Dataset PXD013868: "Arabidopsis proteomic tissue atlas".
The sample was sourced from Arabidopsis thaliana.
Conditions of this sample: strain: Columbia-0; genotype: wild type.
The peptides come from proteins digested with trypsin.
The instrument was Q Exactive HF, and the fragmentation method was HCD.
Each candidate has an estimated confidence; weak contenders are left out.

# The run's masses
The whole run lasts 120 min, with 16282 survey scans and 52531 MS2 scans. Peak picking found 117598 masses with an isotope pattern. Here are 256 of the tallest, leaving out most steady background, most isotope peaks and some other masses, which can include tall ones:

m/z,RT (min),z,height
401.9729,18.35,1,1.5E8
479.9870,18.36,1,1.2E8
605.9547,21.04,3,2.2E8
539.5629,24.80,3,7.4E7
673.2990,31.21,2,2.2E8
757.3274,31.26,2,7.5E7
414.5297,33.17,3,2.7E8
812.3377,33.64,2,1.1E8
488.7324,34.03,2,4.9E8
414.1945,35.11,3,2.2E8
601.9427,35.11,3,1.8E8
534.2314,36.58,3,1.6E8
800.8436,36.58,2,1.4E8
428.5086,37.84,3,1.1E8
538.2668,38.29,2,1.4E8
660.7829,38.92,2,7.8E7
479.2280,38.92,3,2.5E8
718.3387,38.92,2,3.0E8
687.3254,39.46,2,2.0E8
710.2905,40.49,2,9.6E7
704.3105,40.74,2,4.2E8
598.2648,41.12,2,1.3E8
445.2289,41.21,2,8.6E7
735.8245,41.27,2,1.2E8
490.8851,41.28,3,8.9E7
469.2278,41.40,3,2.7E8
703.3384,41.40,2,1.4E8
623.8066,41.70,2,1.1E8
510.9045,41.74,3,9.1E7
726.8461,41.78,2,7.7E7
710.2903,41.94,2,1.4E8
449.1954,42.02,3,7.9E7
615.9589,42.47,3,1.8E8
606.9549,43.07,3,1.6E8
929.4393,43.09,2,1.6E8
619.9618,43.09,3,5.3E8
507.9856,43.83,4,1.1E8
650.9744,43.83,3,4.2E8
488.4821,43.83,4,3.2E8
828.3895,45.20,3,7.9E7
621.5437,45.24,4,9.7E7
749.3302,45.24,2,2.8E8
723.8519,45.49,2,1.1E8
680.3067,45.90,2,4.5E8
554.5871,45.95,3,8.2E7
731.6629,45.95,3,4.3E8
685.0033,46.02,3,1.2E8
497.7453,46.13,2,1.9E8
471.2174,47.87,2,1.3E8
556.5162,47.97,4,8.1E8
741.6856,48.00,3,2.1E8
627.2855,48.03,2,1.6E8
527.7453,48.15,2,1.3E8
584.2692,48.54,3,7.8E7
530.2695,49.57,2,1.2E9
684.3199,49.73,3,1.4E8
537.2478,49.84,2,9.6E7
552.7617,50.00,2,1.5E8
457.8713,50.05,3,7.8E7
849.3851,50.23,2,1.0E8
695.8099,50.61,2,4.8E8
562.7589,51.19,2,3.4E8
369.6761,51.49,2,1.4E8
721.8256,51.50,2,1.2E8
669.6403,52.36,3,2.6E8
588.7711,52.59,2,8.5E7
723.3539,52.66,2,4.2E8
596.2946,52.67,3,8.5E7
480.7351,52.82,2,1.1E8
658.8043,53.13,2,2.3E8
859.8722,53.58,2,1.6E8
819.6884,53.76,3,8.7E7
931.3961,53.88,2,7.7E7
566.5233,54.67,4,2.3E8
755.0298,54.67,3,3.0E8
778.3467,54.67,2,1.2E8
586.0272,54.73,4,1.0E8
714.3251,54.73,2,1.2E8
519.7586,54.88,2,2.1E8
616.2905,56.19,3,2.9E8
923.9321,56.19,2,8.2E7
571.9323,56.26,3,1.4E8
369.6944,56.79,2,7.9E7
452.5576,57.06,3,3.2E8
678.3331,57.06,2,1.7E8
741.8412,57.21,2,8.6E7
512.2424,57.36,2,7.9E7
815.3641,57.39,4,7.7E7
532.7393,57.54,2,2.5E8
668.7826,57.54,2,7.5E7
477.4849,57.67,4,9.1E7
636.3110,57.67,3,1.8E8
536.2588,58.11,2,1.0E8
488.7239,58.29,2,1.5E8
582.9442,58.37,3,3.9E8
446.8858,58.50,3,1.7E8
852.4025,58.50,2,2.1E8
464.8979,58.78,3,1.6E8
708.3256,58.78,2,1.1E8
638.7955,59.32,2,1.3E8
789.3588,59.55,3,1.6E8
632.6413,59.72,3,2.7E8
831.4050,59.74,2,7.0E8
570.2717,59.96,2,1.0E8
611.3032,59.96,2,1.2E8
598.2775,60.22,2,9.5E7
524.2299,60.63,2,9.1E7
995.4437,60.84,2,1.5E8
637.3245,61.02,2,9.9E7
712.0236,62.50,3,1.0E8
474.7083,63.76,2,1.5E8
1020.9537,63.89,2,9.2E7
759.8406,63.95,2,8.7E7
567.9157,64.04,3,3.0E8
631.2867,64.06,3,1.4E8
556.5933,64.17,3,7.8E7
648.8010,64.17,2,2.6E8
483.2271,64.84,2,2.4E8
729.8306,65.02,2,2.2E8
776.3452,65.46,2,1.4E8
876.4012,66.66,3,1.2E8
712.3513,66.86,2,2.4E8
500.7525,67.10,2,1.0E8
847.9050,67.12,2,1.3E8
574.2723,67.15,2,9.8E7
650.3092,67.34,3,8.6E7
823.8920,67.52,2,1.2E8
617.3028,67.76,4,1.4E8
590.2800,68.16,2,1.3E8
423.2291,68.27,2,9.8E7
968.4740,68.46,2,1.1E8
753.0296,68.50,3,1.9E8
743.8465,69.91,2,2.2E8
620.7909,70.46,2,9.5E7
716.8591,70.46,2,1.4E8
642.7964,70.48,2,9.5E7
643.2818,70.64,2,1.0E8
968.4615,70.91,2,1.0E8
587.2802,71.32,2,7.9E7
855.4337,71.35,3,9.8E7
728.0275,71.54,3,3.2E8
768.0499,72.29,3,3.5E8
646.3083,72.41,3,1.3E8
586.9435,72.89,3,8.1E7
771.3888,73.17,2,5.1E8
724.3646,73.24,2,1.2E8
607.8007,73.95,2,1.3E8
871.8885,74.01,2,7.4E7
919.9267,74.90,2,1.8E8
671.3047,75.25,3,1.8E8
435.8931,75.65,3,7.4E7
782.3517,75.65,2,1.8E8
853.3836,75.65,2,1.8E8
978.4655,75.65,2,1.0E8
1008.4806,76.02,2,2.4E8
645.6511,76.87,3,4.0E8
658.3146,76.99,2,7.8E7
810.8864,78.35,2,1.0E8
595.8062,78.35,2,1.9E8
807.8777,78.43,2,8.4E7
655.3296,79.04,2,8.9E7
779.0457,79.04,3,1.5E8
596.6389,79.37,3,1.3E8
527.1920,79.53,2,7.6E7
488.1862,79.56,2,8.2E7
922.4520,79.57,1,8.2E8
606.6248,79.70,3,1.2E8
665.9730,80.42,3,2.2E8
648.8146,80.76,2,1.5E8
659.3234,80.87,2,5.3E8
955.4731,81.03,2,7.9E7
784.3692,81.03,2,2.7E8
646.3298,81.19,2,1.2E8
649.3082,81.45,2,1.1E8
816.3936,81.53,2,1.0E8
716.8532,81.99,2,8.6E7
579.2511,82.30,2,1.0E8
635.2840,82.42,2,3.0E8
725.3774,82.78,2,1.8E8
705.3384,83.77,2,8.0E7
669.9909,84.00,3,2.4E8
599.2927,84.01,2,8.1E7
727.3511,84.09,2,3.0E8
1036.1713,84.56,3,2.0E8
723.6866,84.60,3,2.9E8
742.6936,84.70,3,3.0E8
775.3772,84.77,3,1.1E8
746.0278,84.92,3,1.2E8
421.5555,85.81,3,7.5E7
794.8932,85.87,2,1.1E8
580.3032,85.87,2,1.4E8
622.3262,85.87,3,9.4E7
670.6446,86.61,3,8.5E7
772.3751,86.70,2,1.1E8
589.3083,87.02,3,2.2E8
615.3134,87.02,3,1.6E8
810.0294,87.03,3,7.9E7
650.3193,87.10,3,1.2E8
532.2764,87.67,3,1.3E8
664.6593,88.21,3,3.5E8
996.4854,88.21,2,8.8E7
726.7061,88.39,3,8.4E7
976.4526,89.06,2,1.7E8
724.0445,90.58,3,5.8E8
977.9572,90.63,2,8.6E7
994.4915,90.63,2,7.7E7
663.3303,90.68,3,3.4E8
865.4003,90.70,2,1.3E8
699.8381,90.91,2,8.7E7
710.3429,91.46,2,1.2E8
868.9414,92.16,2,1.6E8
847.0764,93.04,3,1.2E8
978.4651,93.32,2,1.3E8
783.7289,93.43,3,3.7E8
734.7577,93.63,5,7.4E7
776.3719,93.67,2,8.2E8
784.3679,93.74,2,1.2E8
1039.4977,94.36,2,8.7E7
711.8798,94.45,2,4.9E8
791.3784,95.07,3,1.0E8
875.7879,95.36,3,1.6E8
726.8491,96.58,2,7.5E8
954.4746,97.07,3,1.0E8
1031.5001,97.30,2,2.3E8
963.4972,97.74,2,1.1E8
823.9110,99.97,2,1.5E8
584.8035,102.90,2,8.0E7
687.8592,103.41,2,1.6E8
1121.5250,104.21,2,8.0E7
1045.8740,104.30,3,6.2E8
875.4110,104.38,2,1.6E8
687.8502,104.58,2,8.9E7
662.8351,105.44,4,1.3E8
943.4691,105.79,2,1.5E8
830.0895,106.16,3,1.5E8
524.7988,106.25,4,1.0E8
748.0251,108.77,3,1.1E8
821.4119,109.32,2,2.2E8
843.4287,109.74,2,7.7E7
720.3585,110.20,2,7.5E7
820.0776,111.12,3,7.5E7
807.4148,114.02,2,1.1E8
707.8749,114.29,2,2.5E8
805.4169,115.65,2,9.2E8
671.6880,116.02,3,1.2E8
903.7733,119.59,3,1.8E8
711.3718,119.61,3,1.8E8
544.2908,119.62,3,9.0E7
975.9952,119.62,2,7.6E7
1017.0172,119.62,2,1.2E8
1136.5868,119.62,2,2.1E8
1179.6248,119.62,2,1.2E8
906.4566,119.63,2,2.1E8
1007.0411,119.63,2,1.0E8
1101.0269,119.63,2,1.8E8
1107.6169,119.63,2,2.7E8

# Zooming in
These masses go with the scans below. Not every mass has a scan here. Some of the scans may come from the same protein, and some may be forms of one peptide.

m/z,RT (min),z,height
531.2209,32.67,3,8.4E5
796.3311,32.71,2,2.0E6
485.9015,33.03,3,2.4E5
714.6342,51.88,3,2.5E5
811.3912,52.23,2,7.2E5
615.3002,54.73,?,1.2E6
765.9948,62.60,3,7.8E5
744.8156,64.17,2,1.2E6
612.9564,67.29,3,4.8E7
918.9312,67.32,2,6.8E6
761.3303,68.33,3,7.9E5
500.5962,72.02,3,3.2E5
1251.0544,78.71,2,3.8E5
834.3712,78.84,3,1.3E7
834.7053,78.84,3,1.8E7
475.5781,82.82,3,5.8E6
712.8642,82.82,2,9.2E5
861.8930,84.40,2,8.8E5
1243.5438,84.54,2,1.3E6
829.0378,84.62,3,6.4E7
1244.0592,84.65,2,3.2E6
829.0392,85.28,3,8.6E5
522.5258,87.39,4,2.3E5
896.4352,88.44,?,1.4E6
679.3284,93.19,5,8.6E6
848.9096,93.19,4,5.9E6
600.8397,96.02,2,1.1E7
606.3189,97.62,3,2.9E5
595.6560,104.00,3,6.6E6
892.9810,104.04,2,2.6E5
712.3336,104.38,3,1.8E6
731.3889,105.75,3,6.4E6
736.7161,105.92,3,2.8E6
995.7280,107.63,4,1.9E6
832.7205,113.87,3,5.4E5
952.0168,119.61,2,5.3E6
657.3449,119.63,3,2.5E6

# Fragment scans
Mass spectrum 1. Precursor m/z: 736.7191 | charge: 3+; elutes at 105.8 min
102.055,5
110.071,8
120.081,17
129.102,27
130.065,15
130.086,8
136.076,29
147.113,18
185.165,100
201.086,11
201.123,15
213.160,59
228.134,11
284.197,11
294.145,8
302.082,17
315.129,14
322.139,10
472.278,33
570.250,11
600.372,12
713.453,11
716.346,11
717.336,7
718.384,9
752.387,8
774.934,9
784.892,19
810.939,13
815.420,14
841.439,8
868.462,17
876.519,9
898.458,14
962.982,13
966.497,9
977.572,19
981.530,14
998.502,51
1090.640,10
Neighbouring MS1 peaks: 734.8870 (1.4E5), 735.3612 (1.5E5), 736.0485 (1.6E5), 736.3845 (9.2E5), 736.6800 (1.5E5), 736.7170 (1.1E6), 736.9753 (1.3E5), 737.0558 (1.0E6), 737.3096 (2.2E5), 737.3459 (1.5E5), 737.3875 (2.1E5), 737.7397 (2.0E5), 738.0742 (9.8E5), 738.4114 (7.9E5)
Call: VIAENLSEEEIIGLKEM[Oxidation]FK [0.99]
Source protein: Calcium-dependent protein kinase 3 (CPK3, Q42479)
Explained peaks:
185.165  a2
213.160  b2
998.502  y17²⁺
129.102  y1-H2O
784.892  y13²⁺
147.113  y1
120.081  F immonium
868.462  y7
201.123  internal-LS
898.458  y15²⁺
315.129  internal-AEN
962.982  y16²⁺
810.939  b15-H2O²⁺
201.086  internal-AE
284.197  b3
228.134  internal-NL
966.497  y17-CH4SO²⁺
130.086  y1-NH3
841.439  y14²⁺
102.055  E immonium

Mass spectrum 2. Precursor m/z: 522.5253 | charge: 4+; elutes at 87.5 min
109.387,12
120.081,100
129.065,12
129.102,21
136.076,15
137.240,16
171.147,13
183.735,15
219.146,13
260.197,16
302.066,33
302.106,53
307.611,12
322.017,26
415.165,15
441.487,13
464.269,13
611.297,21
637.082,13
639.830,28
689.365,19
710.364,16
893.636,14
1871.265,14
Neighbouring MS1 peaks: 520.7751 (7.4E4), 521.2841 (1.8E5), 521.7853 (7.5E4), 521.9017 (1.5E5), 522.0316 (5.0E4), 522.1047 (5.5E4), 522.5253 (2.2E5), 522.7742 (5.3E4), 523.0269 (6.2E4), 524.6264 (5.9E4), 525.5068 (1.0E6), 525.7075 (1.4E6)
Call: VHSTWVVFDEQLKEELK [0.90]
Source protein: Exocyst complex component EXO70B1 (EXO70B1, Q9FGH9)
Explained peaks:
120.081  F immonium
639.830  y10²⁺
129.102  y1-H2O
611.297  b5
689.365  y11²⁺
710.364  b6
260.197  y2

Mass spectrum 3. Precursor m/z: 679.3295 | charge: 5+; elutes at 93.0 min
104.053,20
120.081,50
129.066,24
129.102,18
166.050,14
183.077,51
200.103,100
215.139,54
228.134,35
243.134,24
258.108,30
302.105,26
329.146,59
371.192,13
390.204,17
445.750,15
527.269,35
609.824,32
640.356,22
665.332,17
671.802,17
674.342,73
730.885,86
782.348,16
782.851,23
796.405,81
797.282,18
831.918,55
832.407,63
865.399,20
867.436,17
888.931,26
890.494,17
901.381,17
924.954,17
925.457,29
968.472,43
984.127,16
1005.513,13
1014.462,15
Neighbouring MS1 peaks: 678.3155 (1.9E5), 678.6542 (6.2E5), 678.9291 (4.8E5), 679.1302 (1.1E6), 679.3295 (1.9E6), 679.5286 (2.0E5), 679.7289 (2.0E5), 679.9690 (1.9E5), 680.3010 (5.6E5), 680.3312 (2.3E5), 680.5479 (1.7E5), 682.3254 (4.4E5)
Call: AQEIAFTSHQDNISDAAMLENVDHIIHQSR as its M+2 isotope [0.98]
Source protein: Uncharacterized protein AT4g32680 (F4D11.120, O65533)
Explained peaks:
200.103  b2
730.885  y12²⁺
796.405  y13²⁺
674.342  y11²⁺
329.146  b3
831.918  y14²⁺
215.139  internal-EI-CO
183.077  b2-NH3
120.081  F immonium
968.472  y17²⁺
527.269  y4
228.134  internal-NI
609.824  y10²⁺
258.108  internal-QE
925.457  y16²⁺ iso1
243.134  internal-EI
640.356  y5
104.053  M immonium
665.332  y11-H2O²⁺
867.436  y15²⁺
924.954  y16²⁺
890.494  y7
671.802  b12²⁺
445.750  y7²⁺
1005.513  y8
371.192  internal-QEI

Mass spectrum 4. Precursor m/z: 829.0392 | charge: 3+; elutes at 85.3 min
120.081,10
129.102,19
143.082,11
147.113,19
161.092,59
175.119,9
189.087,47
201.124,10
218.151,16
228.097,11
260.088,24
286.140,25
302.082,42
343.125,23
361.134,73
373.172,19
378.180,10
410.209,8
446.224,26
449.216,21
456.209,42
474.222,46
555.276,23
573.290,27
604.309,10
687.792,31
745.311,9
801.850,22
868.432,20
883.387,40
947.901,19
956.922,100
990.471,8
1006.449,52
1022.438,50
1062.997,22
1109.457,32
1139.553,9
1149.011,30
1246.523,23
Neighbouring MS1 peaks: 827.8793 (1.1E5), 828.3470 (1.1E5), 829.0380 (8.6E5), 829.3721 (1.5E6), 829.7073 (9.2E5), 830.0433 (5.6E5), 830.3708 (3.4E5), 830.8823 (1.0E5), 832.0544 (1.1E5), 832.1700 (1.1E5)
Call: TSGDLVFYLDGAHSPESMEAC[Carbamidomethyl]AK [0.99]
Source protein: Folylpolyglutamate synthase (FPGS1, F4K2A1)
Explained peaks:
956.922  y17²⁺
361.134  b4
161.092  a2
1006.449  y18²⁺
1022.438  y9
189.087  b2
474.222  b5
456.209  b5-H2O
883.387  y16²⁺
1109.457  y10
687.792  y13²⁺
1149.011  y21²⁺
573.290  b6
446.224  a5
286.140  internal-GDL
260.088  internal-SGD
555.276  b6-H2O
343.125  b4-H2O
1246.523  y11
1062.997  y19²⁺
801.850  y15²⁺
449.216  y4
129.102  y1-H2O
373.172  internal-SGDL
147.113  y1
947.901  y17-H2O²⁺
218.151  y2
228.097  b3-H2O
201.124  y2-NH3
378.180  y3
120.081  F immonium
745.311  y14²⁺
410.209  internal-VFY

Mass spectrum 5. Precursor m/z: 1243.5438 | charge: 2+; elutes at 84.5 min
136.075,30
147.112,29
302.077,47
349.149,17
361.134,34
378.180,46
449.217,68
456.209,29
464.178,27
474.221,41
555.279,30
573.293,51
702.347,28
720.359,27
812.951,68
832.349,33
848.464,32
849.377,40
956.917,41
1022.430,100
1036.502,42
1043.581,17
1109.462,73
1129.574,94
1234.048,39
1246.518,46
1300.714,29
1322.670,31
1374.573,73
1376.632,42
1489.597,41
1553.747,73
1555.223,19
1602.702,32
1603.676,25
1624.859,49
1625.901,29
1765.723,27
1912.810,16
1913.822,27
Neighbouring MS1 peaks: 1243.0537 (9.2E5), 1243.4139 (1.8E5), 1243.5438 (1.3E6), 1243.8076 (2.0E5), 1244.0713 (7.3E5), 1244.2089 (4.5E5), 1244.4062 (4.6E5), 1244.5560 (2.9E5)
Call: TSGDLVFYLDGAHSPESMEAC[Carbamidomethyl]AK as its M+1 isotope [0.90]
Source protein: Folylpolyglutamate synthase (FPGS1, F4K2A1)
Explained peaks:
1022.430  y9
1374.573  y13
1109.462  y10
449.217  y4
573.293  b6
1246.518  y11
378.180  y3
1376.632  b13
1489.597  y14
474.221  b5
956.917  y17²⁺
1234.048  p-H2O²⁺
361.134  b4
1602.702  y15
136.075  Y immonium
555.279  b6-H2O
456.209  b5-H2O
147.112  y1
702.347  b7-H2O
1913.822  y17 iso1
1765.723  y16
720.359  b7
1912.810  y17

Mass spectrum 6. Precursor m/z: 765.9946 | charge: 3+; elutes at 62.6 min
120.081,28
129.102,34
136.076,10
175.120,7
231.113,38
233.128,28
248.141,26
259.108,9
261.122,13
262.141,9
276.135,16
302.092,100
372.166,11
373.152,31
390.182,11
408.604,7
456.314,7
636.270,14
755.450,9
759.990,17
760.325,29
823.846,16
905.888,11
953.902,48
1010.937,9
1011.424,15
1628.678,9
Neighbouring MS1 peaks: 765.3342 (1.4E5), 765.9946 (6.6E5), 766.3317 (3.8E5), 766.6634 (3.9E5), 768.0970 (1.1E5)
Call: QFNPYFVDEEKDSM[Oxidation]NSSKD [0.60]
Source protein: Nudix hydrolase 27, chloroplastic (NUDT27, Q9FNH4), if the peptide is right
Explained peaks:
953.902  y16²⁺
373.152  b3-NH3
760.325  p-NH3³⁺
120.081  F immonium
233.128  internal-PY-CO
248.141  a2
759.990  p-H2O³⁺
276.135  b2
823.846  y14²⁺
636.270  y16³⁺
261.122  internal-PY
372.166  b3-H2O
390.182  b3
136.076  Y immonium
259.108  b2-NH3
1010.937  y17²⁺
262.141  y2
1628.678  y14-H2O

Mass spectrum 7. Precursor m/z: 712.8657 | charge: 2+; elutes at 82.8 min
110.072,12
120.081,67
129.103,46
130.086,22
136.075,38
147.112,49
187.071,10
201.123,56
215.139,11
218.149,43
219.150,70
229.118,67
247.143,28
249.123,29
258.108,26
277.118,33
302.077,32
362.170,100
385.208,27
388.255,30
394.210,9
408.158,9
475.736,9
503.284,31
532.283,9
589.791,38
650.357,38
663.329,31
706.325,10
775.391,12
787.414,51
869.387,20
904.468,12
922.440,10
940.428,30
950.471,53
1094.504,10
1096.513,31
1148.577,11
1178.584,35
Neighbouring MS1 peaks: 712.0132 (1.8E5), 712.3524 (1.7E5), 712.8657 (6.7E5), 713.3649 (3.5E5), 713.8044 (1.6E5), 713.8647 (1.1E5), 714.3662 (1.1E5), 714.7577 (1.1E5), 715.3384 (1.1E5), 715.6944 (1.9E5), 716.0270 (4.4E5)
Call: VFDIYHFN[Deamidated]GIAK [0.99]
Source protein: hypothetical protein (AT9943_LOCUS3133, A0A7G2E0N8)
Explained peaks:
362.170  b3
219.150  a2
229.118  internal-DI
120.081  F immonium
201.123  y2-NH3
950.471  y8
787.414  y7
147.112  y1
129.103  y1-H2O
218.149  y2
589.791  y10²⁺
650.357  y6
136.075  Y immonium
1178.584  y10
503.284  y5
663.329  y11²⁺
388.255  y4
247.143  b2
130.086  y1-NH3
775.391  b6
110.072  H immonium
1094.504  b9
922.440  b7
394.210  y7²⁺
532.283  y9²⁺
475.736  y8²⁺

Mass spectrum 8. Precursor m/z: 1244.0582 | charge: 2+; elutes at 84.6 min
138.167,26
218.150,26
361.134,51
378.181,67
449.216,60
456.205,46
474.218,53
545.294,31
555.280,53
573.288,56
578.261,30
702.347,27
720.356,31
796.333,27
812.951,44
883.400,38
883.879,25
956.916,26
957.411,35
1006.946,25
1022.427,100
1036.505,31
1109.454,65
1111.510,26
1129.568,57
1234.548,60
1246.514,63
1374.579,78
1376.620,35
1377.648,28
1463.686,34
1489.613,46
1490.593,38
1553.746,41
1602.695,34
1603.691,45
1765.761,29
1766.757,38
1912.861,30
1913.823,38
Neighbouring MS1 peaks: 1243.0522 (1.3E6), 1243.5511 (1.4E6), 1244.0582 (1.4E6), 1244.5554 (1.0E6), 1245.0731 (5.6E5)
Call: TSGDLVFYLDGAHSPESMEAC[Carbamidomethyl]AK as its M+2 isotope [0.99]
Source protein: Folylpolyglutamate synthase (FPGS1, F4K2A1)
Explained peaks:
1022.427  y9
1374.579  y13
378.181  y3
1109.454  y10
1246.514  y11
449.216  y4
1234.548  p-NH3²⁺
573.288  b6
555.280  b6-H2O
474.218  b5
361.134  b4
1489.613  y14
456.205  b5-H2O
1603.691  y15 iso1
1766.757  y16 iso1
957.411  y17²⁺ iso1
1602.695  y15
1463.686  b14
720.356  b7
545.294  a6
578.261  y5
1765.761  y16
796.333  y7
702.347  b7-H2O
218.150  y2
956.916  y17²⁺

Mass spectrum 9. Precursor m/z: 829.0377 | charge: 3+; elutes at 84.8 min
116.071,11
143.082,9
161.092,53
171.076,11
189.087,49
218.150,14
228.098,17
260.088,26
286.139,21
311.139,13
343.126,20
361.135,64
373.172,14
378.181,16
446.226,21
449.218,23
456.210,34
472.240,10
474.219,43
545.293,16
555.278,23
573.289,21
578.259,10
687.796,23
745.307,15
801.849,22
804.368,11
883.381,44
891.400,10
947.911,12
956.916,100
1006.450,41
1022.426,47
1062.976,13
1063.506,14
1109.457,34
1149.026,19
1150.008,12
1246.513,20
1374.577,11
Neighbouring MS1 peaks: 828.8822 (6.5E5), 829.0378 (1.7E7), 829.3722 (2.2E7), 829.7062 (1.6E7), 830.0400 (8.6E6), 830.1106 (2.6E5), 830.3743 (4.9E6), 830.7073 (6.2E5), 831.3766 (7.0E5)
The same precursor as scan 4. The peaks in common include scan 4's y11, y13²⁺, y14²⁺, y15²⁺, y16²⁺, y17²⁺, y18²⁺ and y21²⁺.
Call: TSGDLVFYLDGAHSPESMEAC[Carbamidomethyl]AK [0.99]
Source protein: Folylpolyglutamate synthase (FPGS1, F4K2A1)
Explained peaks:
956.916  y17²⁺
361.135  b4
161.092  a2
189.087  b2
1022.426  y9
883.381  y16²⁺
474.219  b5
1006.450  y18²⁺
456.210  b5-H2O
1109.457  y10
260.088  internal-SGD
449.218  y4
555.278  b6-H2O
687.796  y13²⁺
801.849  y15²⁺
573.289  b6
286.139  internal-GDL
446.226  a5
343.126  b4-H2O
1246.513  y11
1149.026  y21²⁺
228.098  b3-H2O
545.293  a6
378.181  y3
745.307  y14²⁺
373.172  internal-SGDL
218.150  y2
311.139  internal-FY
947.911  y17-H2O²⁺
171.076  b2-H2O
1374.577  y13
578.259  y5

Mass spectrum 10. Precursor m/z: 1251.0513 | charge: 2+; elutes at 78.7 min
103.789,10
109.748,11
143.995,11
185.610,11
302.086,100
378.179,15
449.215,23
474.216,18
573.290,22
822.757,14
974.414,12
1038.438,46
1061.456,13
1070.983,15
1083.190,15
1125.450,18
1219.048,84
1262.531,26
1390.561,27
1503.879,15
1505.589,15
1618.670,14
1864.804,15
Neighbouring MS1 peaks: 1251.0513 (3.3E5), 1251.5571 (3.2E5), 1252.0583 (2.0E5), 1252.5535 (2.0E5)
Compared with scan 4, this peptide measures about 15.99 Da heavier. Recurring here: that scan's b5, b6, y3 and y4. Moved by the same mass, divided by the ion's charge: that scan's y10 to 1125.450, y19²⁺ to 1070.983.
Call: TSGDLVFYLDGAHSPESM[Oxidation]EAC[Carbamidomethyl]AK [0.99]
Source protein: Folylpolyglutamate synthase (FPGS1, F4K2A1)
Explained peaks:
1219.048  p-CH4SO²⁺
1390.561  y13
449.215  y4
573.290  b6
474.216  b5
1125.450  y10
1070.983  y19²⁺
1864.804  y17-CH4SO
1505.589  y14
378.179  y3
1618.670  y15
1061.456  y10-CH4SO
974.414  y9-CH4SO

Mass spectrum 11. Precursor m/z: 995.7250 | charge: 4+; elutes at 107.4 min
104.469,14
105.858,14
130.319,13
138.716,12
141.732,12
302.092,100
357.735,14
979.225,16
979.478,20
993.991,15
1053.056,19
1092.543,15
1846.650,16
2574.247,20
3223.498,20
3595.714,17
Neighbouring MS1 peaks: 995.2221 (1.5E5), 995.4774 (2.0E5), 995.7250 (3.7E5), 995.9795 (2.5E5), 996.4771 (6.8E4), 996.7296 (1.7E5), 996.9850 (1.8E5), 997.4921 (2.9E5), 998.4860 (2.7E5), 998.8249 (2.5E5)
Call: unassigned

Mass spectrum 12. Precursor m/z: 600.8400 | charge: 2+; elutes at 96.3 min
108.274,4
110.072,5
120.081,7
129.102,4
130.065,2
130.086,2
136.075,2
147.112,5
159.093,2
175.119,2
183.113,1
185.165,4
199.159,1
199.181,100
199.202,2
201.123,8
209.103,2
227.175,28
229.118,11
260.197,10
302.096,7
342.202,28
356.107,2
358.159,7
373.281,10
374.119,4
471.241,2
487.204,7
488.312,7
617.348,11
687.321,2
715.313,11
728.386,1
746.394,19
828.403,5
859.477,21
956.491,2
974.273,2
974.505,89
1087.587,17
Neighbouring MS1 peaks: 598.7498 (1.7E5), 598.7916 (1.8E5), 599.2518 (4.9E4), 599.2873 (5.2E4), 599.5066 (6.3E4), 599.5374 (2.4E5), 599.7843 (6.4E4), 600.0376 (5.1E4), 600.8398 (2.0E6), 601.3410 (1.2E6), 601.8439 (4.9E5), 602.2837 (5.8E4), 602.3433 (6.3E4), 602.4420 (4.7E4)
Call: LLDLEEDILK [0.99]
Source protein: Folylpolyglutamate synthase (FPGS1, F4K2A1)
Explained peaks:
199.181  a2
974.505  y8
227.175  b2
342.202  b3
859.477  y7
746.394  y6
1087.587  y9
617.348  y5
229.118  internal-LD
373.281  y3
260.197  y2
201.123  internal-LD-CO
488.312  y4
358.159  internal-DLE
487.204  internal-DLEE
828.403  b7
147.112  y1
129.102  y1-H2O
374.119  internal-EED
130.086  y1-NH3
356.107  internal-EED-H2O
956.491  y8-H2O
728.386  y6-H2O

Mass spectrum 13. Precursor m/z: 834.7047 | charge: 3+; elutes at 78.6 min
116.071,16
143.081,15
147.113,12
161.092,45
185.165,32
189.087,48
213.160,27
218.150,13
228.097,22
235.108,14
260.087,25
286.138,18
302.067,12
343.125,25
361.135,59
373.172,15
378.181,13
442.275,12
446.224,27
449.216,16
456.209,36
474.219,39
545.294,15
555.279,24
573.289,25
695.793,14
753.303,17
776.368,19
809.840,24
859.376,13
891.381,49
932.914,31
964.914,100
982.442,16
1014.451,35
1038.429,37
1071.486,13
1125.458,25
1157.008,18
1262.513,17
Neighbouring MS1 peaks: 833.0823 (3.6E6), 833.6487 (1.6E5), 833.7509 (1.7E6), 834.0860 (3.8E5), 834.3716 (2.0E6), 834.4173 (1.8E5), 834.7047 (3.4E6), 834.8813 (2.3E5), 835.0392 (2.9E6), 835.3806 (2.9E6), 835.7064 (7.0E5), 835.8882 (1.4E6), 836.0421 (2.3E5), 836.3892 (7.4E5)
Call: TSGDLVFYLDGAHSPESM[Oxidation]EAC[Carbamidomethyl]AK as its M+1 isotope [0.99]
Source protein: Folylpolyglutamate synthase (FPGS1, F4K2A1)
Explained peaks:
964.914  y17²⁺
361.135  b4
891.381  y16²⁺
189.087  b2
161.092  a2
474.219  b5
1038.429  y9
456.209  b5-H2O
1014.451  y18²⁺
185.165  internal-LV-CO
932.914  y17-CH4SO²⁺
213.160  internal-LV
446.224  a5
1125.458  y10
573.289  b6
260.087  internal-SGD
343.125  b4-H2O
555.279  b6-H2O
809.840  y15²⁺
228.097  b3-H2O
286.138  internal-GDL
1157.008  y21²⁺
753.303  y14²⁺
1262.513  y11
449.216  y4
982.442  y18-CH4SO²⁺
373.172  internal-SGDL
545.294  a6
695.793  y13²⁺
859.376  y16-CH4SO²⁺
218.150  y2
378.181  y3
147.113  y1

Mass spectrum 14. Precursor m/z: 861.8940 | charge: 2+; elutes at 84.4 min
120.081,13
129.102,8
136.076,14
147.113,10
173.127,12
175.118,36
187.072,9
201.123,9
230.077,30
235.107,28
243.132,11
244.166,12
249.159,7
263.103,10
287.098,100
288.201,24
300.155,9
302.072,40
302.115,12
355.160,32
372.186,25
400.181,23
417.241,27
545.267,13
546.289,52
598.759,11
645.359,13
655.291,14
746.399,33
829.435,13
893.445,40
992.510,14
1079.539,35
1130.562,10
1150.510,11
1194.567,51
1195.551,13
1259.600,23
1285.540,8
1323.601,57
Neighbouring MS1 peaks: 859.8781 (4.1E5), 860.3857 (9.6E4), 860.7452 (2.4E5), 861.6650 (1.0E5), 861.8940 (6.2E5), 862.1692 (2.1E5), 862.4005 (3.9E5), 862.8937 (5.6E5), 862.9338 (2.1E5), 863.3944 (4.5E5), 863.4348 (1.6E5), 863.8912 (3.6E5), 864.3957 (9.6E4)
Call: DNGLEDSVM[Oxidation]TVEEIR [0.99]
Source protein: Vacuolar protein sorting-associated protein 25 (VPS25, Q8VZC9)
Explained peaks:
287.098  b3
1323.601  y11
546.289  y4
1194.567  y10
893.445  y7
175.118  y1
1079.539  y9
746.399  y6
230.077  b2
417.241  y3
372.186  a4
288.201  y2
400.181  b4
992.510  y8
829.435  y7-CH4SO
645.359  y5
173.127  internal-TV-CO
243.132  internal-LE
1130.562  y10-CH4SO
201.123  internal-TV
300.155  internal-GLE

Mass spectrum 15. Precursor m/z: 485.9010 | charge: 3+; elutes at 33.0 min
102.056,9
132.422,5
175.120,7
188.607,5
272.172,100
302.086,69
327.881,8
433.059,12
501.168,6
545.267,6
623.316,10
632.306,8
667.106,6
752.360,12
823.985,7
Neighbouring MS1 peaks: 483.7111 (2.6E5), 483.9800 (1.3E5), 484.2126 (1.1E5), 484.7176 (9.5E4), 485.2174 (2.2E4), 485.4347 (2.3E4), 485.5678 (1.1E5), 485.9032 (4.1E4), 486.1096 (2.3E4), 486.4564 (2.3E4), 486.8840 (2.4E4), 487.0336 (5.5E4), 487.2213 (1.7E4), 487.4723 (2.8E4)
Call: HAETLAEASASDPR as its M+1 isotope [0.90]
Source protein: Uncharacterized protein AT4g32680 (F4D11.120, O65533)
Explained peaks:
272.172  y2
752.360  b7
623.316  b6
102.056  E immonium
632.306  y6
175.120  y1
545.267  y5

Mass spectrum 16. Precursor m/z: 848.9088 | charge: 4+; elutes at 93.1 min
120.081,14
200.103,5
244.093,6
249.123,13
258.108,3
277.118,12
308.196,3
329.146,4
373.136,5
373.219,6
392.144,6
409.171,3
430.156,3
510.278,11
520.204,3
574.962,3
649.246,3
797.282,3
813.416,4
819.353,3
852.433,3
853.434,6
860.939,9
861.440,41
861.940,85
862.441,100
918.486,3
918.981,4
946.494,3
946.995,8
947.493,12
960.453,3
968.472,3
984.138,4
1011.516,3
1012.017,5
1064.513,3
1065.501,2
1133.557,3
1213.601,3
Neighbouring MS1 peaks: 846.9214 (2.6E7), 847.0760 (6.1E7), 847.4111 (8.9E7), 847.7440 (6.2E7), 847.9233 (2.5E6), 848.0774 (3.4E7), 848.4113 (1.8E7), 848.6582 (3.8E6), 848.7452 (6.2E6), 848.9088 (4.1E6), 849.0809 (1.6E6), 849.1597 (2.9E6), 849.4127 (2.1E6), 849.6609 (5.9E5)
Call: none found

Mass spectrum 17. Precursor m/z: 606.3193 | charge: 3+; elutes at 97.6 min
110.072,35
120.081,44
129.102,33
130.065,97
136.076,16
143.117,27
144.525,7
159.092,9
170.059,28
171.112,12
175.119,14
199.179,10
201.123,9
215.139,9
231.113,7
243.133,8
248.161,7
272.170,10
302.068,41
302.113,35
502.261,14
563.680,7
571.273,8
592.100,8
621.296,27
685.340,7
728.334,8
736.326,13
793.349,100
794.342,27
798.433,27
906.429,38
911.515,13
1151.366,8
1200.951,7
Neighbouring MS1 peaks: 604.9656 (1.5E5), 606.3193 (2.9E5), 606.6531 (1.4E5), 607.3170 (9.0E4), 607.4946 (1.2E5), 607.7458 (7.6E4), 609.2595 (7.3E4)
Call: VKDGDLGLLLGDDW[Dioxidation]IR [0.40]
Source protein: Exocyst complex component EXO70B1 (EXO70B1, Q9FGH9), if the peptide is right
Explained peaks:
793.349  y6
906.429  y7
621.296  y4
798.433  b8
175.119  y1
736.326  y5
911.515  b9
159.092  W immonium
685.340  b7

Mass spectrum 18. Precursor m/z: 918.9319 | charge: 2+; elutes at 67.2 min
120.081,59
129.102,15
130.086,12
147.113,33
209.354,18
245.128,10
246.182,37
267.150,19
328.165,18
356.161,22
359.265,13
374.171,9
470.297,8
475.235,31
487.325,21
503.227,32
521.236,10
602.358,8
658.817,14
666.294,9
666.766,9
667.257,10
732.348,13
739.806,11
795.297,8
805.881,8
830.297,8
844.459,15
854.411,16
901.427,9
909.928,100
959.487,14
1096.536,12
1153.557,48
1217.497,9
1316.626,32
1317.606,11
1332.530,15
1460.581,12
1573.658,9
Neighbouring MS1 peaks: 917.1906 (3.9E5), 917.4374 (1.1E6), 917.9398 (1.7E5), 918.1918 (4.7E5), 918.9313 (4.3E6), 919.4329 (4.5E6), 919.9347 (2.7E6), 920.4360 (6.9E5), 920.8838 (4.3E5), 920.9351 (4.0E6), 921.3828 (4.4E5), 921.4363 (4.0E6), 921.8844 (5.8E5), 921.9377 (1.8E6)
Call: EPFFYGHDNQDQLVK [0.99]
Source protein: Casein kinase II subunit alpha-2 (CKA2, Q08466) (or a close relative)
Explained peaks:
909.928  p-H2O²⁺
120.081  F immonium
1153.557  y10
246.182  y2
147.113  y1
503.227  b4-H2O
1316.626  y11
356.161  b3-H2O
487.325  y4
854.411  y14²⁺
129.102  y1-H2O
1332.530  b11-H2O
844.459  y7
959.487  y8
658.817  y11²⁺
359.265  y3
732.348  y12²⁺
1096.536  y9
130.086  y1-NH3
1460.581  b12-H2O
739.806  b12²⁺
667.257  b11-NH3²⁺
245.128  internal-PF
521.236  b4
666.766  b11-H2O²⁺
374.171  b3
666.294  b5-H2O
1573.658  b13-H2O
1217.497  b10-H2O
602.358  y5
470.297  y4-NH3
805.881  y13²⁺

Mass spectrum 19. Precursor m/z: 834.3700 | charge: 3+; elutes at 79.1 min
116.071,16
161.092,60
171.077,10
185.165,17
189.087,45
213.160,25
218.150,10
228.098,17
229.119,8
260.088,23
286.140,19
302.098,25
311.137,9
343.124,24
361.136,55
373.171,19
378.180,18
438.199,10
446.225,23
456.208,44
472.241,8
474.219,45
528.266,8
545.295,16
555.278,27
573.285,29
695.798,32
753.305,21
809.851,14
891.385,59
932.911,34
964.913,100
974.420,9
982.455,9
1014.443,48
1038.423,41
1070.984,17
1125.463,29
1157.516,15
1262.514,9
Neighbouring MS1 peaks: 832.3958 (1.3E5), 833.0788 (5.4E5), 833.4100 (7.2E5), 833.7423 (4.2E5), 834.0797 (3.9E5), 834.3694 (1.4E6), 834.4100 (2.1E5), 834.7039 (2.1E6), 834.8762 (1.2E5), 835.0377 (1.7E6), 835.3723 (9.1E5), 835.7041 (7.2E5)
Same neutral mass as scan 10, in a different charge state and at about the same time. The peaks in common include that scan's b5, b6, y3, y10 and y19²⁺.
Call: TSGDLVFYLDGAHSPESM[Oxidation]EAC[Carbamidomethyl]AK [0.99]
Source protein: Folylpolyglutamate synthase (FPGS1, F4K2A1)
Explained peaks:
964.913  y17²⁺
161.092  a2
891.385  y16²⁺
361.136  b4
1014.443  y18²⁺
474.219  b5
189.087  b2
456.208  b5-H2O
1038.423  y9
932.911  y17-CH4SO²⁺
695.798  y13²⁺
573.285  b6
1125.463  y10
555.278  b6-H2O
213.160  internal-LV
343.124  b4-H2O
446.225  a5
260.088  internal-SGD
753.305  y14²⁺
286.140  internal-GDL
373.171  internal-SGDL
378.180  y3
228.098  b3-H2O
185.165  internal-LV-CO
1070.984  y19²⁺
545.295  a6
809.851  y15²⁺
218.150  y2
171.077  b2-H2O
974.420  y9-CH4SO
311.137  internal-FY
1262.514  y11
229.119  internal-DL

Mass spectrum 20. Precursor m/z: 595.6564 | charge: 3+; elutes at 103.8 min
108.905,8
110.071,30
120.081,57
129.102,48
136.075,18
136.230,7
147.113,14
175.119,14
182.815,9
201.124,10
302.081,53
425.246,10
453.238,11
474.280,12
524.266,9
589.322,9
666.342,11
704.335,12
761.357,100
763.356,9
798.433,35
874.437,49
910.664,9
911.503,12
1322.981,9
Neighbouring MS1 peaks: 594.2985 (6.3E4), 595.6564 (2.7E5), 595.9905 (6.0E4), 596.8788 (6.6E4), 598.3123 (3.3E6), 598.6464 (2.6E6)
Call: VKDGDLGLLLGDDWIR [0.90]
Source protein: Exocyst complex component EXO70B1 (EXO70B1, Q9FGH9)
Explained peaks:
761.357  y6
874.437  y7
798.433  b8
175.119  y1
474.280  y3
704.335  y5
911.503  b9

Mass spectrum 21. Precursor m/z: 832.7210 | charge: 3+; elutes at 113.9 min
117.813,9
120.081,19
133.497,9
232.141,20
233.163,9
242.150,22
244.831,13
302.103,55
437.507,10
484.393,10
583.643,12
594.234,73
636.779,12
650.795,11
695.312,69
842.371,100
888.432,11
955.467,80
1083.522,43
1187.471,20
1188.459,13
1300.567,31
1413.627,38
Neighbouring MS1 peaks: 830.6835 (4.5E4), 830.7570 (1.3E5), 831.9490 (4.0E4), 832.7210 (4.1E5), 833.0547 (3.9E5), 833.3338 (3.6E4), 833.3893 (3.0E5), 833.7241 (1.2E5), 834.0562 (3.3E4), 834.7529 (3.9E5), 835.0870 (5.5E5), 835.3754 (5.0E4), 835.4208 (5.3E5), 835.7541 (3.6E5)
Call: TLGHNESM[Oxidation]ADDILQIFSNFDGR [0.90]
Source protein: Exocyst complex component EXO70B1 (EXO70B1, Q9FGH9)
Explained peaks:
842.371  y7
955.467  y8
594.234  b11²⁺
695.312  y6
1083.522  y9
1413.627  b13
1300.567  b12
242.150  internal-LQ
1187.471  b11
232.141  y2
120.081  F immonium

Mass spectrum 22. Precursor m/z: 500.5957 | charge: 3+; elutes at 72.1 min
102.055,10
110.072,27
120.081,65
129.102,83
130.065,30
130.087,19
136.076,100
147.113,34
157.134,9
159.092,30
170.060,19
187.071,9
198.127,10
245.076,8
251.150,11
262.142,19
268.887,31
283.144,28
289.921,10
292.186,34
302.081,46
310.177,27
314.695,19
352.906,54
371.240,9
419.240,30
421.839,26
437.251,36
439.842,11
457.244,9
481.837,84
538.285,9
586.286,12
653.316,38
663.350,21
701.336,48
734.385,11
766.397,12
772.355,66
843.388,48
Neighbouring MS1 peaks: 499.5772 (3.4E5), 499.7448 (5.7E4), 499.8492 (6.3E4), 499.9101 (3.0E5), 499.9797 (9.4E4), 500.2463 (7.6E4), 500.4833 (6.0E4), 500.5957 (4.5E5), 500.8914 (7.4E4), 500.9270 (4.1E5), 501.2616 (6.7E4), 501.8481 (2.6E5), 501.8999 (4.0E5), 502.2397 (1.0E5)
Call: HLVSPEAIDYLDK [0.99]
Source protein: Casein kinase II subunit alpha-2 (CKA2, Q08466)
Explained peaks:
136.076  Y immonium
129.102  y1-H2O
653.316  y5
437.251  b4
147.113  y1
419.240  b4-H2O
110.072  H immonium
663.350  b6
262.142  y2
130.087  y1-NH3
766.397  y6
251.150  b2
734.385  b7
102.055  E immonium
538.285  y4
Probably co-isolated: VKEWLAGEEFYK [z=3] - y2 310.177, y3 457.244, y4 586.286, y6 772.355, y7 843.388

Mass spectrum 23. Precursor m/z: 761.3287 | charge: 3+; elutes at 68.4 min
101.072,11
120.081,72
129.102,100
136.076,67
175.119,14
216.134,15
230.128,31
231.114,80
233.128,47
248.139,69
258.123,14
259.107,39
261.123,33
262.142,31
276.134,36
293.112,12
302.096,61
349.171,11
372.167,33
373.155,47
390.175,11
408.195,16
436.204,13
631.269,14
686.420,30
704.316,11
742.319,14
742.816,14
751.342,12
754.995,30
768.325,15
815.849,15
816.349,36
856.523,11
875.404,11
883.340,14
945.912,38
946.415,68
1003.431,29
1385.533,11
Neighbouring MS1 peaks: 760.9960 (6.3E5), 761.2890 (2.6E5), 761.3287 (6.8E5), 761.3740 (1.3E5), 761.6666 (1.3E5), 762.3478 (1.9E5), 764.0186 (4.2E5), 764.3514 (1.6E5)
Call: QFNPYFVDEEKDSMNSSKD as its M+2 isotope [0.98]
Source protein: Nudix hydrolase 27, chloroplastic (NUDT27, Q9FNH4)
Explained peaks:
120.081  F immonium
248.139  a2
946.415  y16²⁺ iso1
136.076  Y immonium
233.128  internal-PY-CO
373.155  b3-NH3
259.107  b2-NH3
945.912  y16²⁺
276.134  b2
816.349  y14²⁺ iso1
261.123  internal-PY
372.167  b3-H2O
262.142  y2
754.995  p-NH3³⁺
408.195  internal-PYF
768.325  y7
815.849  y14²⁺
216.134  internal-SK
742.816  y13²⁺ iso1
742.319  y13²⁺
883.340  y8
258.123  b2-H2O
436.204  y4
390.175  b3
101.072  a1
349.171  y3

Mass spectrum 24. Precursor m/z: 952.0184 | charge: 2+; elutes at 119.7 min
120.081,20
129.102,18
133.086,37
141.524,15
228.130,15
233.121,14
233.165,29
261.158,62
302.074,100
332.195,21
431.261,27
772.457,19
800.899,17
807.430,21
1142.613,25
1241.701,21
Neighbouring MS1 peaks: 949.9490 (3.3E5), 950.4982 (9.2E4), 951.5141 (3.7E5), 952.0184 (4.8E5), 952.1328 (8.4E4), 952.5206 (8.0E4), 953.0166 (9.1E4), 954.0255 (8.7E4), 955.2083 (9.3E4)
Call: IFAAEEVDAAILEVGLGGK as its M+1 isotope [0.90]
Source protein: Folylpolyglutamate synthase (FPGS1, F4K2A1)
Explained peaks:
261.158  b2
233.165  a2
431.261  y5
332.195  b3
1241.701  y13
120.081  F immonium
772.457  y8
129.102  y1-H2O

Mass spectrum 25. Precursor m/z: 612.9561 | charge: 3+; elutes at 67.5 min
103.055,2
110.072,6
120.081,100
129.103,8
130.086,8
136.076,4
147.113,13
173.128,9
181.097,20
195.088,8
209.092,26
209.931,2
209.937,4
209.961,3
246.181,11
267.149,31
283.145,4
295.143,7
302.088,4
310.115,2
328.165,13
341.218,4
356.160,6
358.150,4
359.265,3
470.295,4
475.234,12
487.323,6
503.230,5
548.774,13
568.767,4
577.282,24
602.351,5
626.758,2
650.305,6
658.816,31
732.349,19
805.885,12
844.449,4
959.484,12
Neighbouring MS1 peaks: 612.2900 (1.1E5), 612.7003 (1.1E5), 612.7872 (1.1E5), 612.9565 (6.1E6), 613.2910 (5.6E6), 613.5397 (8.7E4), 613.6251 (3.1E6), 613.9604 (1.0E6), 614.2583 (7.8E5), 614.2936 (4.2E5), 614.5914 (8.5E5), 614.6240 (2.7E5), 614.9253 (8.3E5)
Same neutral mass as scan 18, in a different charge state and at about the same time. The peaks in common include that scan's y3, y4, y5, y7, y8, y11²⁺, y12²⁺ and y13²⁺.
Call: EPFFYGHDNQDQLVK [0.99]
Source protein: Casein kinase II subunit alpha-2 (CKA2, Q08466) (or a close relative)
Explained peaks:
120.081  F immonium
658.816  y11²⁺
267.149  internal-FF-CO
209.092  b2-H2O
577.282  y10²⁺
732.349  y12²⁺
548.774  y9²⁺
147.113  y1
959.484  y8
805.885  y13²⁺
246.181  y2
129.103  y1-H2O
130.086  y1-NH3
195.088  internal-GH
295.143  internal-FF
487.323  y4
356.160  b3-H2O
650.305  y11-NH3²⁺
110.072  H immonium
503.230  b4-H2O
602.351  y5
341.218  internal-QLV
844.449  y7
358.150  internal-YGH
568.767  y10-NH3²⁺
136.076  Y immonium
470.295  y4-NH3
359.265  y3
310.115  internal-GHD

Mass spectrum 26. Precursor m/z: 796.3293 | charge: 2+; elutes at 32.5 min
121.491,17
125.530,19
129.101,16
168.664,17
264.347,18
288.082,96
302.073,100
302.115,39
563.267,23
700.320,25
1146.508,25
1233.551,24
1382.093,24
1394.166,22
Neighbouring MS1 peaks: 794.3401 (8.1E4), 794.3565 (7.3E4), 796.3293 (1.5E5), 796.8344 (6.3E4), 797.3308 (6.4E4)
Call: GDDASSEVMHGTEEK [0.90]
Source protein: Transmembrane protein (C24_LOCUS20536, A0A5S9XZJ7)
Explained peaks:
288.082  b3
1146.508  y10
700.320  y6
563.267  y5
129.101  y1-H2O

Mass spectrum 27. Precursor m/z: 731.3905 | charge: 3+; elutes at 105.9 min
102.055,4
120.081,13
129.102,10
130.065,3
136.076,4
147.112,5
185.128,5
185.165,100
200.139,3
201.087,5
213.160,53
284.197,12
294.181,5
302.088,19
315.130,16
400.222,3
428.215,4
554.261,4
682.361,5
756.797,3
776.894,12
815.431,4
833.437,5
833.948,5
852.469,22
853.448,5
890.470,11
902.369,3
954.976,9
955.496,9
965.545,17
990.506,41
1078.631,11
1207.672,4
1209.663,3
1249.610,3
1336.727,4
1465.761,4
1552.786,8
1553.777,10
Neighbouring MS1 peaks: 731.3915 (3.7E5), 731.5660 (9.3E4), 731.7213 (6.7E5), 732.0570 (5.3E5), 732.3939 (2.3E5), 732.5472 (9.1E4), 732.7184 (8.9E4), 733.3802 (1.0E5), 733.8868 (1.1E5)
Compared with scan 1, the neutral mass is about 15.99 Da lighter. Shared peaks include scan 1's b2, b3 and y1. Moved by the same mass, divided by the ion's charge: scan 1's y7 to 852.469, y13²⁺ to 776.894, y14²⁺ to 833.437, y15²⁺ to 890.470, y16²⁺ to 954.976.
Call: VIAENLSEEEIIGLKEMFK [0.99]
Source protein: Calcium-dependent protein kinase 3 (CPK3, Q42479)
Explained peaks:
185.165  a2
213.160  b2
990.506  y17²⁺
852.469  y7
965.545  y8
315.130  internal-AEN
120.081  F immonium
284.197  b3
776.894  y13²⁺
1078.631  y9
890.470  y15²⁺
1553.777  y13 iso1
129.102  y1-H2O
954.976  y16²⁺
1552.786  y13
682.361  y5
833.437  y14²⁺
294.181  y2
185.128  internal-IA
201.087  internal-AE
147.112  y1
102.055  E immonium
554.261  y4
1465.761  y12
428.215  internal-IAEN
1336.727  y11
1207.672  y10

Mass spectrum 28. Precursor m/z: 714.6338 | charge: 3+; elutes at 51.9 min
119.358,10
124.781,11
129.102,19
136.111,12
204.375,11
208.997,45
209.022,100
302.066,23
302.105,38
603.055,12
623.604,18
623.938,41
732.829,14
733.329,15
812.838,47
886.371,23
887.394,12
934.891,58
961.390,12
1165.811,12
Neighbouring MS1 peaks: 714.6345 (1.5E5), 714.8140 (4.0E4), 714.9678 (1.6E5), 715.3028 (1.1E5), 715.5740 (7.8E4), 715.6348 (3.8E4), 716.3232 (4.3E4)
Call: GDTPFC[Carbamidomethyl]SEEC[Carbamidomethyl]REEQIER [0.90]
Source protein: FCS-Like Zinc finger 2 (FLZ2, Q8VZM9)
Explained peaks:
934.891  y14²⁺
812.838  y12²⁺
886.371  y13²⁺
623.604  y14³⁺
733.329  y11²⁺ iso1
732.829  y11²⁺

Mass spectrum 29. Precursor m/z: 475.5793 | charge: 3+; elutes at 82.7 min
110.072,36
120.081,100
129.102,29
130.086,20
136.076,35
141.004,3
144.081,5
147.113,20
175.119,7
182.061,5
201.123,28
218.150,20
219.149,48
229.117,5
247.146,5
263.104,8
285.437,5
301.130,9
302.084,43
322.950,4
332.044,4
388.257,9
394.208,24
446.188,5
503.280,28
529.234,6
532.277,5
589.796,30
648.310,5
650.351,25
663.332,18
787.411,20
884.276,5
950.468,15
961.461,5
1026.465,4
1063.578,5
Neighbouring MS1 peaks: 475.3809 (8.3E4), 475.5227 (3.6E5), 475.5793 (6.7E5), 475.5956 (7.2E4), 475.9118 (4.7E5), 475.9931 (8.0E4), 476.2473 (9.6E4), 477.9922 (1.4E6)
The same neutral mass as scan 7, in a different charge state and at about the same time. Recurring here: that scan's y5, y6, y7, y7²⁺, y8, y9²⁺, y10²⁺ and y11²⁺.
Call: VFDIYHFN[Deamidated]GIAK [0.99]
Source protein: hypothetical protein (AT9943_LOCUS3133, A0A7G2E0N8)
Explained peaks:
120.081  F immonium
219.149  a2
110.072  H immonium
136.076  Y immonium
589.796  y10²⁺
129.102  y1-H2O
201.123  y2-NH3
503.280  y5
650.351  y6
394.208  y7²⁺
147.113  y1
787.411  y7
130.086  y1-NH3
218.150  y2
663.332  y11²⁺
950.468  y8
301.130  internal-YH
388.257  y4
263.104  internal-FD
532.277  y9²⁺
247.146  b2
229.117  internal-DI

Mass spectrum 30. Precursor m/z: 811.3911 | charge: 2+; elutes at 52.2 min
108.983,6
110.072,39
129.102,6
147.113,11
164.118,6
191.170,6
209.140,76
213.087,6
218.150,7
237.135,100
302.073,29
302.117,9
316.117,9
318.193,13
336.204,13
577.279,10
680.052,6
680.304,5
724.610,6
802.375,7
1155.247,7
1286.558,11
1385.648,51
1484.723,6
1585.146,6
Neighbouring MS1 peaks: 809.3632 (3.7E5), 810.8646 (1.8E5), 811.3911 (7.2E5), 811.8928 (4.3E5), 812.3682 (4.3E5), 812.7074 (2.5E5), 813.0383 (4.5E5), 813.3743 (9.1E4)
Call: HVVSDSFSSVTEEAK [0.90]
Source protein: hypothetical protein (AT9943_LOCUS3133, A0A7G2E0N8)
Explained peaks:
237.135  b2
209.140  a2
1385.648  y13
110.072  H immonium
318.193  b3-H2O
336.204  b3
147.113  y1
577.279  y5
218.150  y2
129.102  y1-H2O
1484.723  y14

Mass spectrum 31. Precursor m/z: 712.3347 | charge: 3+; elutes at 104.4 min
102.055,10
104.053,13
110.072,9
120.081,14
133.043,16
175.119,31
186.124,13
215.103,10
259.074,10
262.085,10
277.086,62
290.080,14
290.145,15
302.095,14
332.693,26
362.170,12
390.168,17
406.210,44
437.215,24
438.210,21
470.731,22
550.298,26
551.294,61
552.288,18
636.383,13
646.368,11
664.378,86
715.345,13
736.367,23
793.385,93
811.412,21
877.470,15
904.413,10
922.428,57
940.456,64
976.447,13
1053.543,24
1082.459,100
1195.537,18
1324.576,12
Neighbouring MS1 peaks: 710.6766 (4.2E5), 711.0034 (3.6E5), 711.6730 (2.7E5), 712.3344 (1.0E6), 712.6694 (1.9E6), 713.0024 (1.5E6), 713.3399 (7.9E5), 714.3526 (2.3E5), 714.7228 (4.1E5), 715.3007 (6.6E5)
Call: HSVNLIM[Oxidation]ELC[Carbamidomethyl]EGGELFDR [0.99]
Source protein: Calcium-dependent protein kinase 3 (CPK3, Q42479)
Explained peaks:
1082.459  y9
793.385  y7
664.378  b6
940.456  b8
277.086  internal-M[Oxidation]E
551.294  b5
922.428  y8
406.210  b7²⁺
175.119  y1
550.298  y4
332.693  b6²⁺
1053.543  b9
437.215  y3
736.367  y6
470.731  b8²⁺
811.412  b7
438.210  b4
1195.537  y10
390.168  internal-IM[Oxidation]E
133.043  C(cam) immonium
290.145  y2
120.081  F immonium
290.080  internal-C[Carbamidomethyl]E
104.053  M immonium
636.383  a6
1324.576  y11
646.368  b6-H2O
102.055  E immonium
904.413  y8-H2O
262.085  internal-C[Carbamidomethyl]E-CO
259.074  internal-M[Oxidation]E-H2O
110.072  H immonium

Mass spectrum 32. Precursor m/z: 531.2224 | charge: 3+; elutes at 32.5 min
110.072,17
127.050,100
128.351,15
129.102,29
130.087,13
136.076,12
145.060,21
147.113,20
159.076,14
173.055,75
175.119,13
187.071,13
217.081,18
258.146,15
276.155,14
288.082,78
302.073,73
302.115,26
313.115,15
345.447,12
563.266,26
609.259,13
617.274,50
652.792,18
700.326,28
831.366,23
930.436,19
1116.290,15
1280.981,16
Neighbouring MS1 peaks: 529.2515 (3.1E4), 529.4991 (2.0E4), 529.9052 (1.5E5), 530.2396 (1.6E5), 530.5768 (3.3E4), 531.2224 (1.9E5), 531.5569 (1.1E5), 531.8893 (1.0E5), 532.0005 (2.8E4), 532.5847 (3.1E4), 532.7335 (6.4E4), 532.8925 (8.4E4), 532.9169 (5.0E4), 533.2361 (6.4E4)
Same neutral mass as scan 26, at another charge and at about the same time. Shared peaks include scan 26's b3, y5 and y6.
Call: GDDASSEVMHGTEEK [0.99]
Source protein: Transmembrane protein (C24_LOCUS20536, A0A5S9XZJ7)
Explained peaks:
288.082  b3
173.055  b2
617.274  y11²⁺
129.102  y1-H2O
700.326  y6
563.266  y5
831.366  y7
145.060  a2
147.113  y1
930.436  y8
652.792  y12²⁺
217.081  internal-SE
110.072  H immonium
258.146  y2-H2O
276.155  y2
159.076  internal-AS
130.087  y1-NH3
187.071  internal-DA

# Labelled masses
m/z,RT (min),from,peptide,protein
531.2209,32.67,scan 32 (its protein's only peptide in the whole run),GDDASSEVMHGTEEK,Transmembrane protein (A0A5S9XZJ7) (rests on one peptide)
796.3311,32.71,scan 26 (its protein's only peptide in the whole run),GDDASSEVMHGTEEK,Transmembrane protein (A0A5S9XZJ7) (rests on one peptide)
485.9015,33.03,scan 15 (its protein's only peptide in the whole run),HAETLAEASASDPR as its M+1 isotope,F4D11.120 (rests on one peptide)
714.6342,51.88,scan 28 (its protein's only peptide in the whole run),GDTPFC[Carbamidomethyl]SEEC[Carbamidomethyl]REEQIER,FLZ2 (rests on one peptide)
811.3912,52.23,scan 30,HVVSDSFSSVTEEAK,hypothetical protein (A0A7G2E0N8)
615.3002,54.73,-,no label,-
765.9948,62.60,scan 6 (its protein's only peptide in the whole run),QFNPYFVDEEKDSM[Oxidation]NSSKD (uncertain),"NUDT27, if the peptide is right (rests on one peptide)"
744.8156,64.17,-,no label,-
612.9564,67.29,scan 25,EPFFYGHDNQDQLVK,CKA2 (or a close relative)
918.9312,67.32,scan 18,EPFFYGHDNQDQLVK,CKA2 (or a close relative)
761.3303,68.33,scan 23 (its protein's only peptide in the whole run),QFNPYFVDEEKDSMNSSKD as its M+2 isotope,NUDT27 (rests on one peptide)
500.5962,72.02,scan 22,HLVSPEAIDYLDK,CKA2
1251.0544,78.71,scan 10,TSGDLVFYLDGAHSPESM[Oxidation]EAC[Carbamidomethyl]AK,FPGS1
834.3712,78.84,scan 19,TSGDLVFYLDGAHSPESM[Oxidation]EAC[Carbamidomethyl]AK,FPGS1
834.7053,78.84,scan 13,TSGDLVFYLDGAHSPESM[Oxidation]EAC[Carbamidomethyl]AK as its M+1 isotope,FPGS1
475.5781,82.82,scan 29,VFDIYHFN[Deamidated]GIAK,hypothetical protein (A0A7G2E0N8)
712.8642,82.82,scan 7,VFDIYHFN[Deamidated]GIAK,hypothetical protein (A0A7G2E0N8)
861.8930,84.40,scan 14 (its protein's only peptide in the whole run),DNGLEDSVM[Oxidation]TVEEIR,VPS25 (rests on one peptide)
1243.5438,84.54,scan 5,TSGDLVFYLDGAHSPESMEAC[Carbamidomethyl]AK as its M+1 isotope,FPGS1
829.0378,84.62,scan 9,TSGDLVFYLDGAHSPESMEAC[Carbamidomethyl]AK,FPGS1
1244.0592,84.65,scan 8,TSGDLVFYLDGAHSPESMEAC[Carbamidomethyl]AK as its M+2 isotope,FPGS1
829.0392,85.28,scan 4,TSGDLVFYLDGAHSPESMEAC[Carbamidomethyl]AK,FPGS1
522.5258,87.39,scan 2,VHSTWVVFDEQLKEELK,EXO70B1
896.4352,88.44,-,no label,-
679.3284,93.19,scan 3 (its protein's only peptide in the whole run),AQEIAFTSHQDNISDAAMLENVDHIIHQSR as its M+2 isotope,F4D11.120 (rests on one peptide)
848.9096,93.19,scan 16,no label,-
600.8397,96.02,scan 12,LLDLEEDILK,FPGS1
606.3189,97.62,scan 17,VKDGDLGLLLGDDW[Dioxidation]IR (only a guess),"EXO70B1, if the peptide is right"
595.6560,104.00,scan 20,VKDGDLGLLLGDDWIR,EXO70B1
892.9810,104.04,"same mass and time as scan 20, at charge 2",VKDGDLGLLLGDDWIR,EXO70B1
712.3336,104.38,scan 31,HSVNLIM[Oxidation]ELC[Carbamidomethyl]EGGELFDR,CPK3
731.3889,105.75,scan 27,VIAENLSEEEIIGLKEMFK,CPK3
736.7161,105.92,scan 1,VIAENLSEEEIIGLKEM[Oxidation]FK,CPK3
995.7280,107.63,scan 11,no label,-
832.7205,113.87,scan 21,TLGHNESM[Oxidation]ADDILQIFSNFDGR,EXO70B1
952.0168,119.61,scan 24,IFAAEEVDAAILEVGLGGK as its M+1 isotope,FPGS1
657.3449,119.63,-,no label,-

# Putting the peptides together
- Scans 1, 27 and 31: 2 peptides of Calcium-dependent protein kinase 3 (CPK3, Q42479). These scans cover residues 150-167 and 371-389 of its 529 residues.
- Scans 2, 20 and 21: 3 peptides of Exocyst complex component EXO70B1 (EXO70B1, Q9FGH9). These scans cover residues 19-40, 480-495 and 553-569 of its 624 residues. Scan 17 may belong here too.
- Scans 3 and 15: 2 peptides of Uncharacterized protein AT4g32680 (F4D11.120, O65533). These scans cover residues 67-96 and 105-118 of its 338 residues.
- Scans 4, 5, 8, 9, 10, 12, 13, 19 and 24: 3 peptides of Folylpolyglutamate synthase (FPGS1, F4K2A1). These scans cover residues 102-111, 203-221 and 376-398 of its 571 residues.
- Scans 7, 29 and 30: 2 peptides of hypothetical protein (AT9943_LOCUS3133, A0A7G2E0N8). These scans cover residues 192-206 and 498-509 of its 599 residues.
- Scans 18, 22 and 25: 2 peptides of Casein kinase II subunit alpha-2 (CKA2, Q08466). These scans cover residues 295-309 and 356-368 of its 403 residues. 1 of the peptides could also come from a close relative.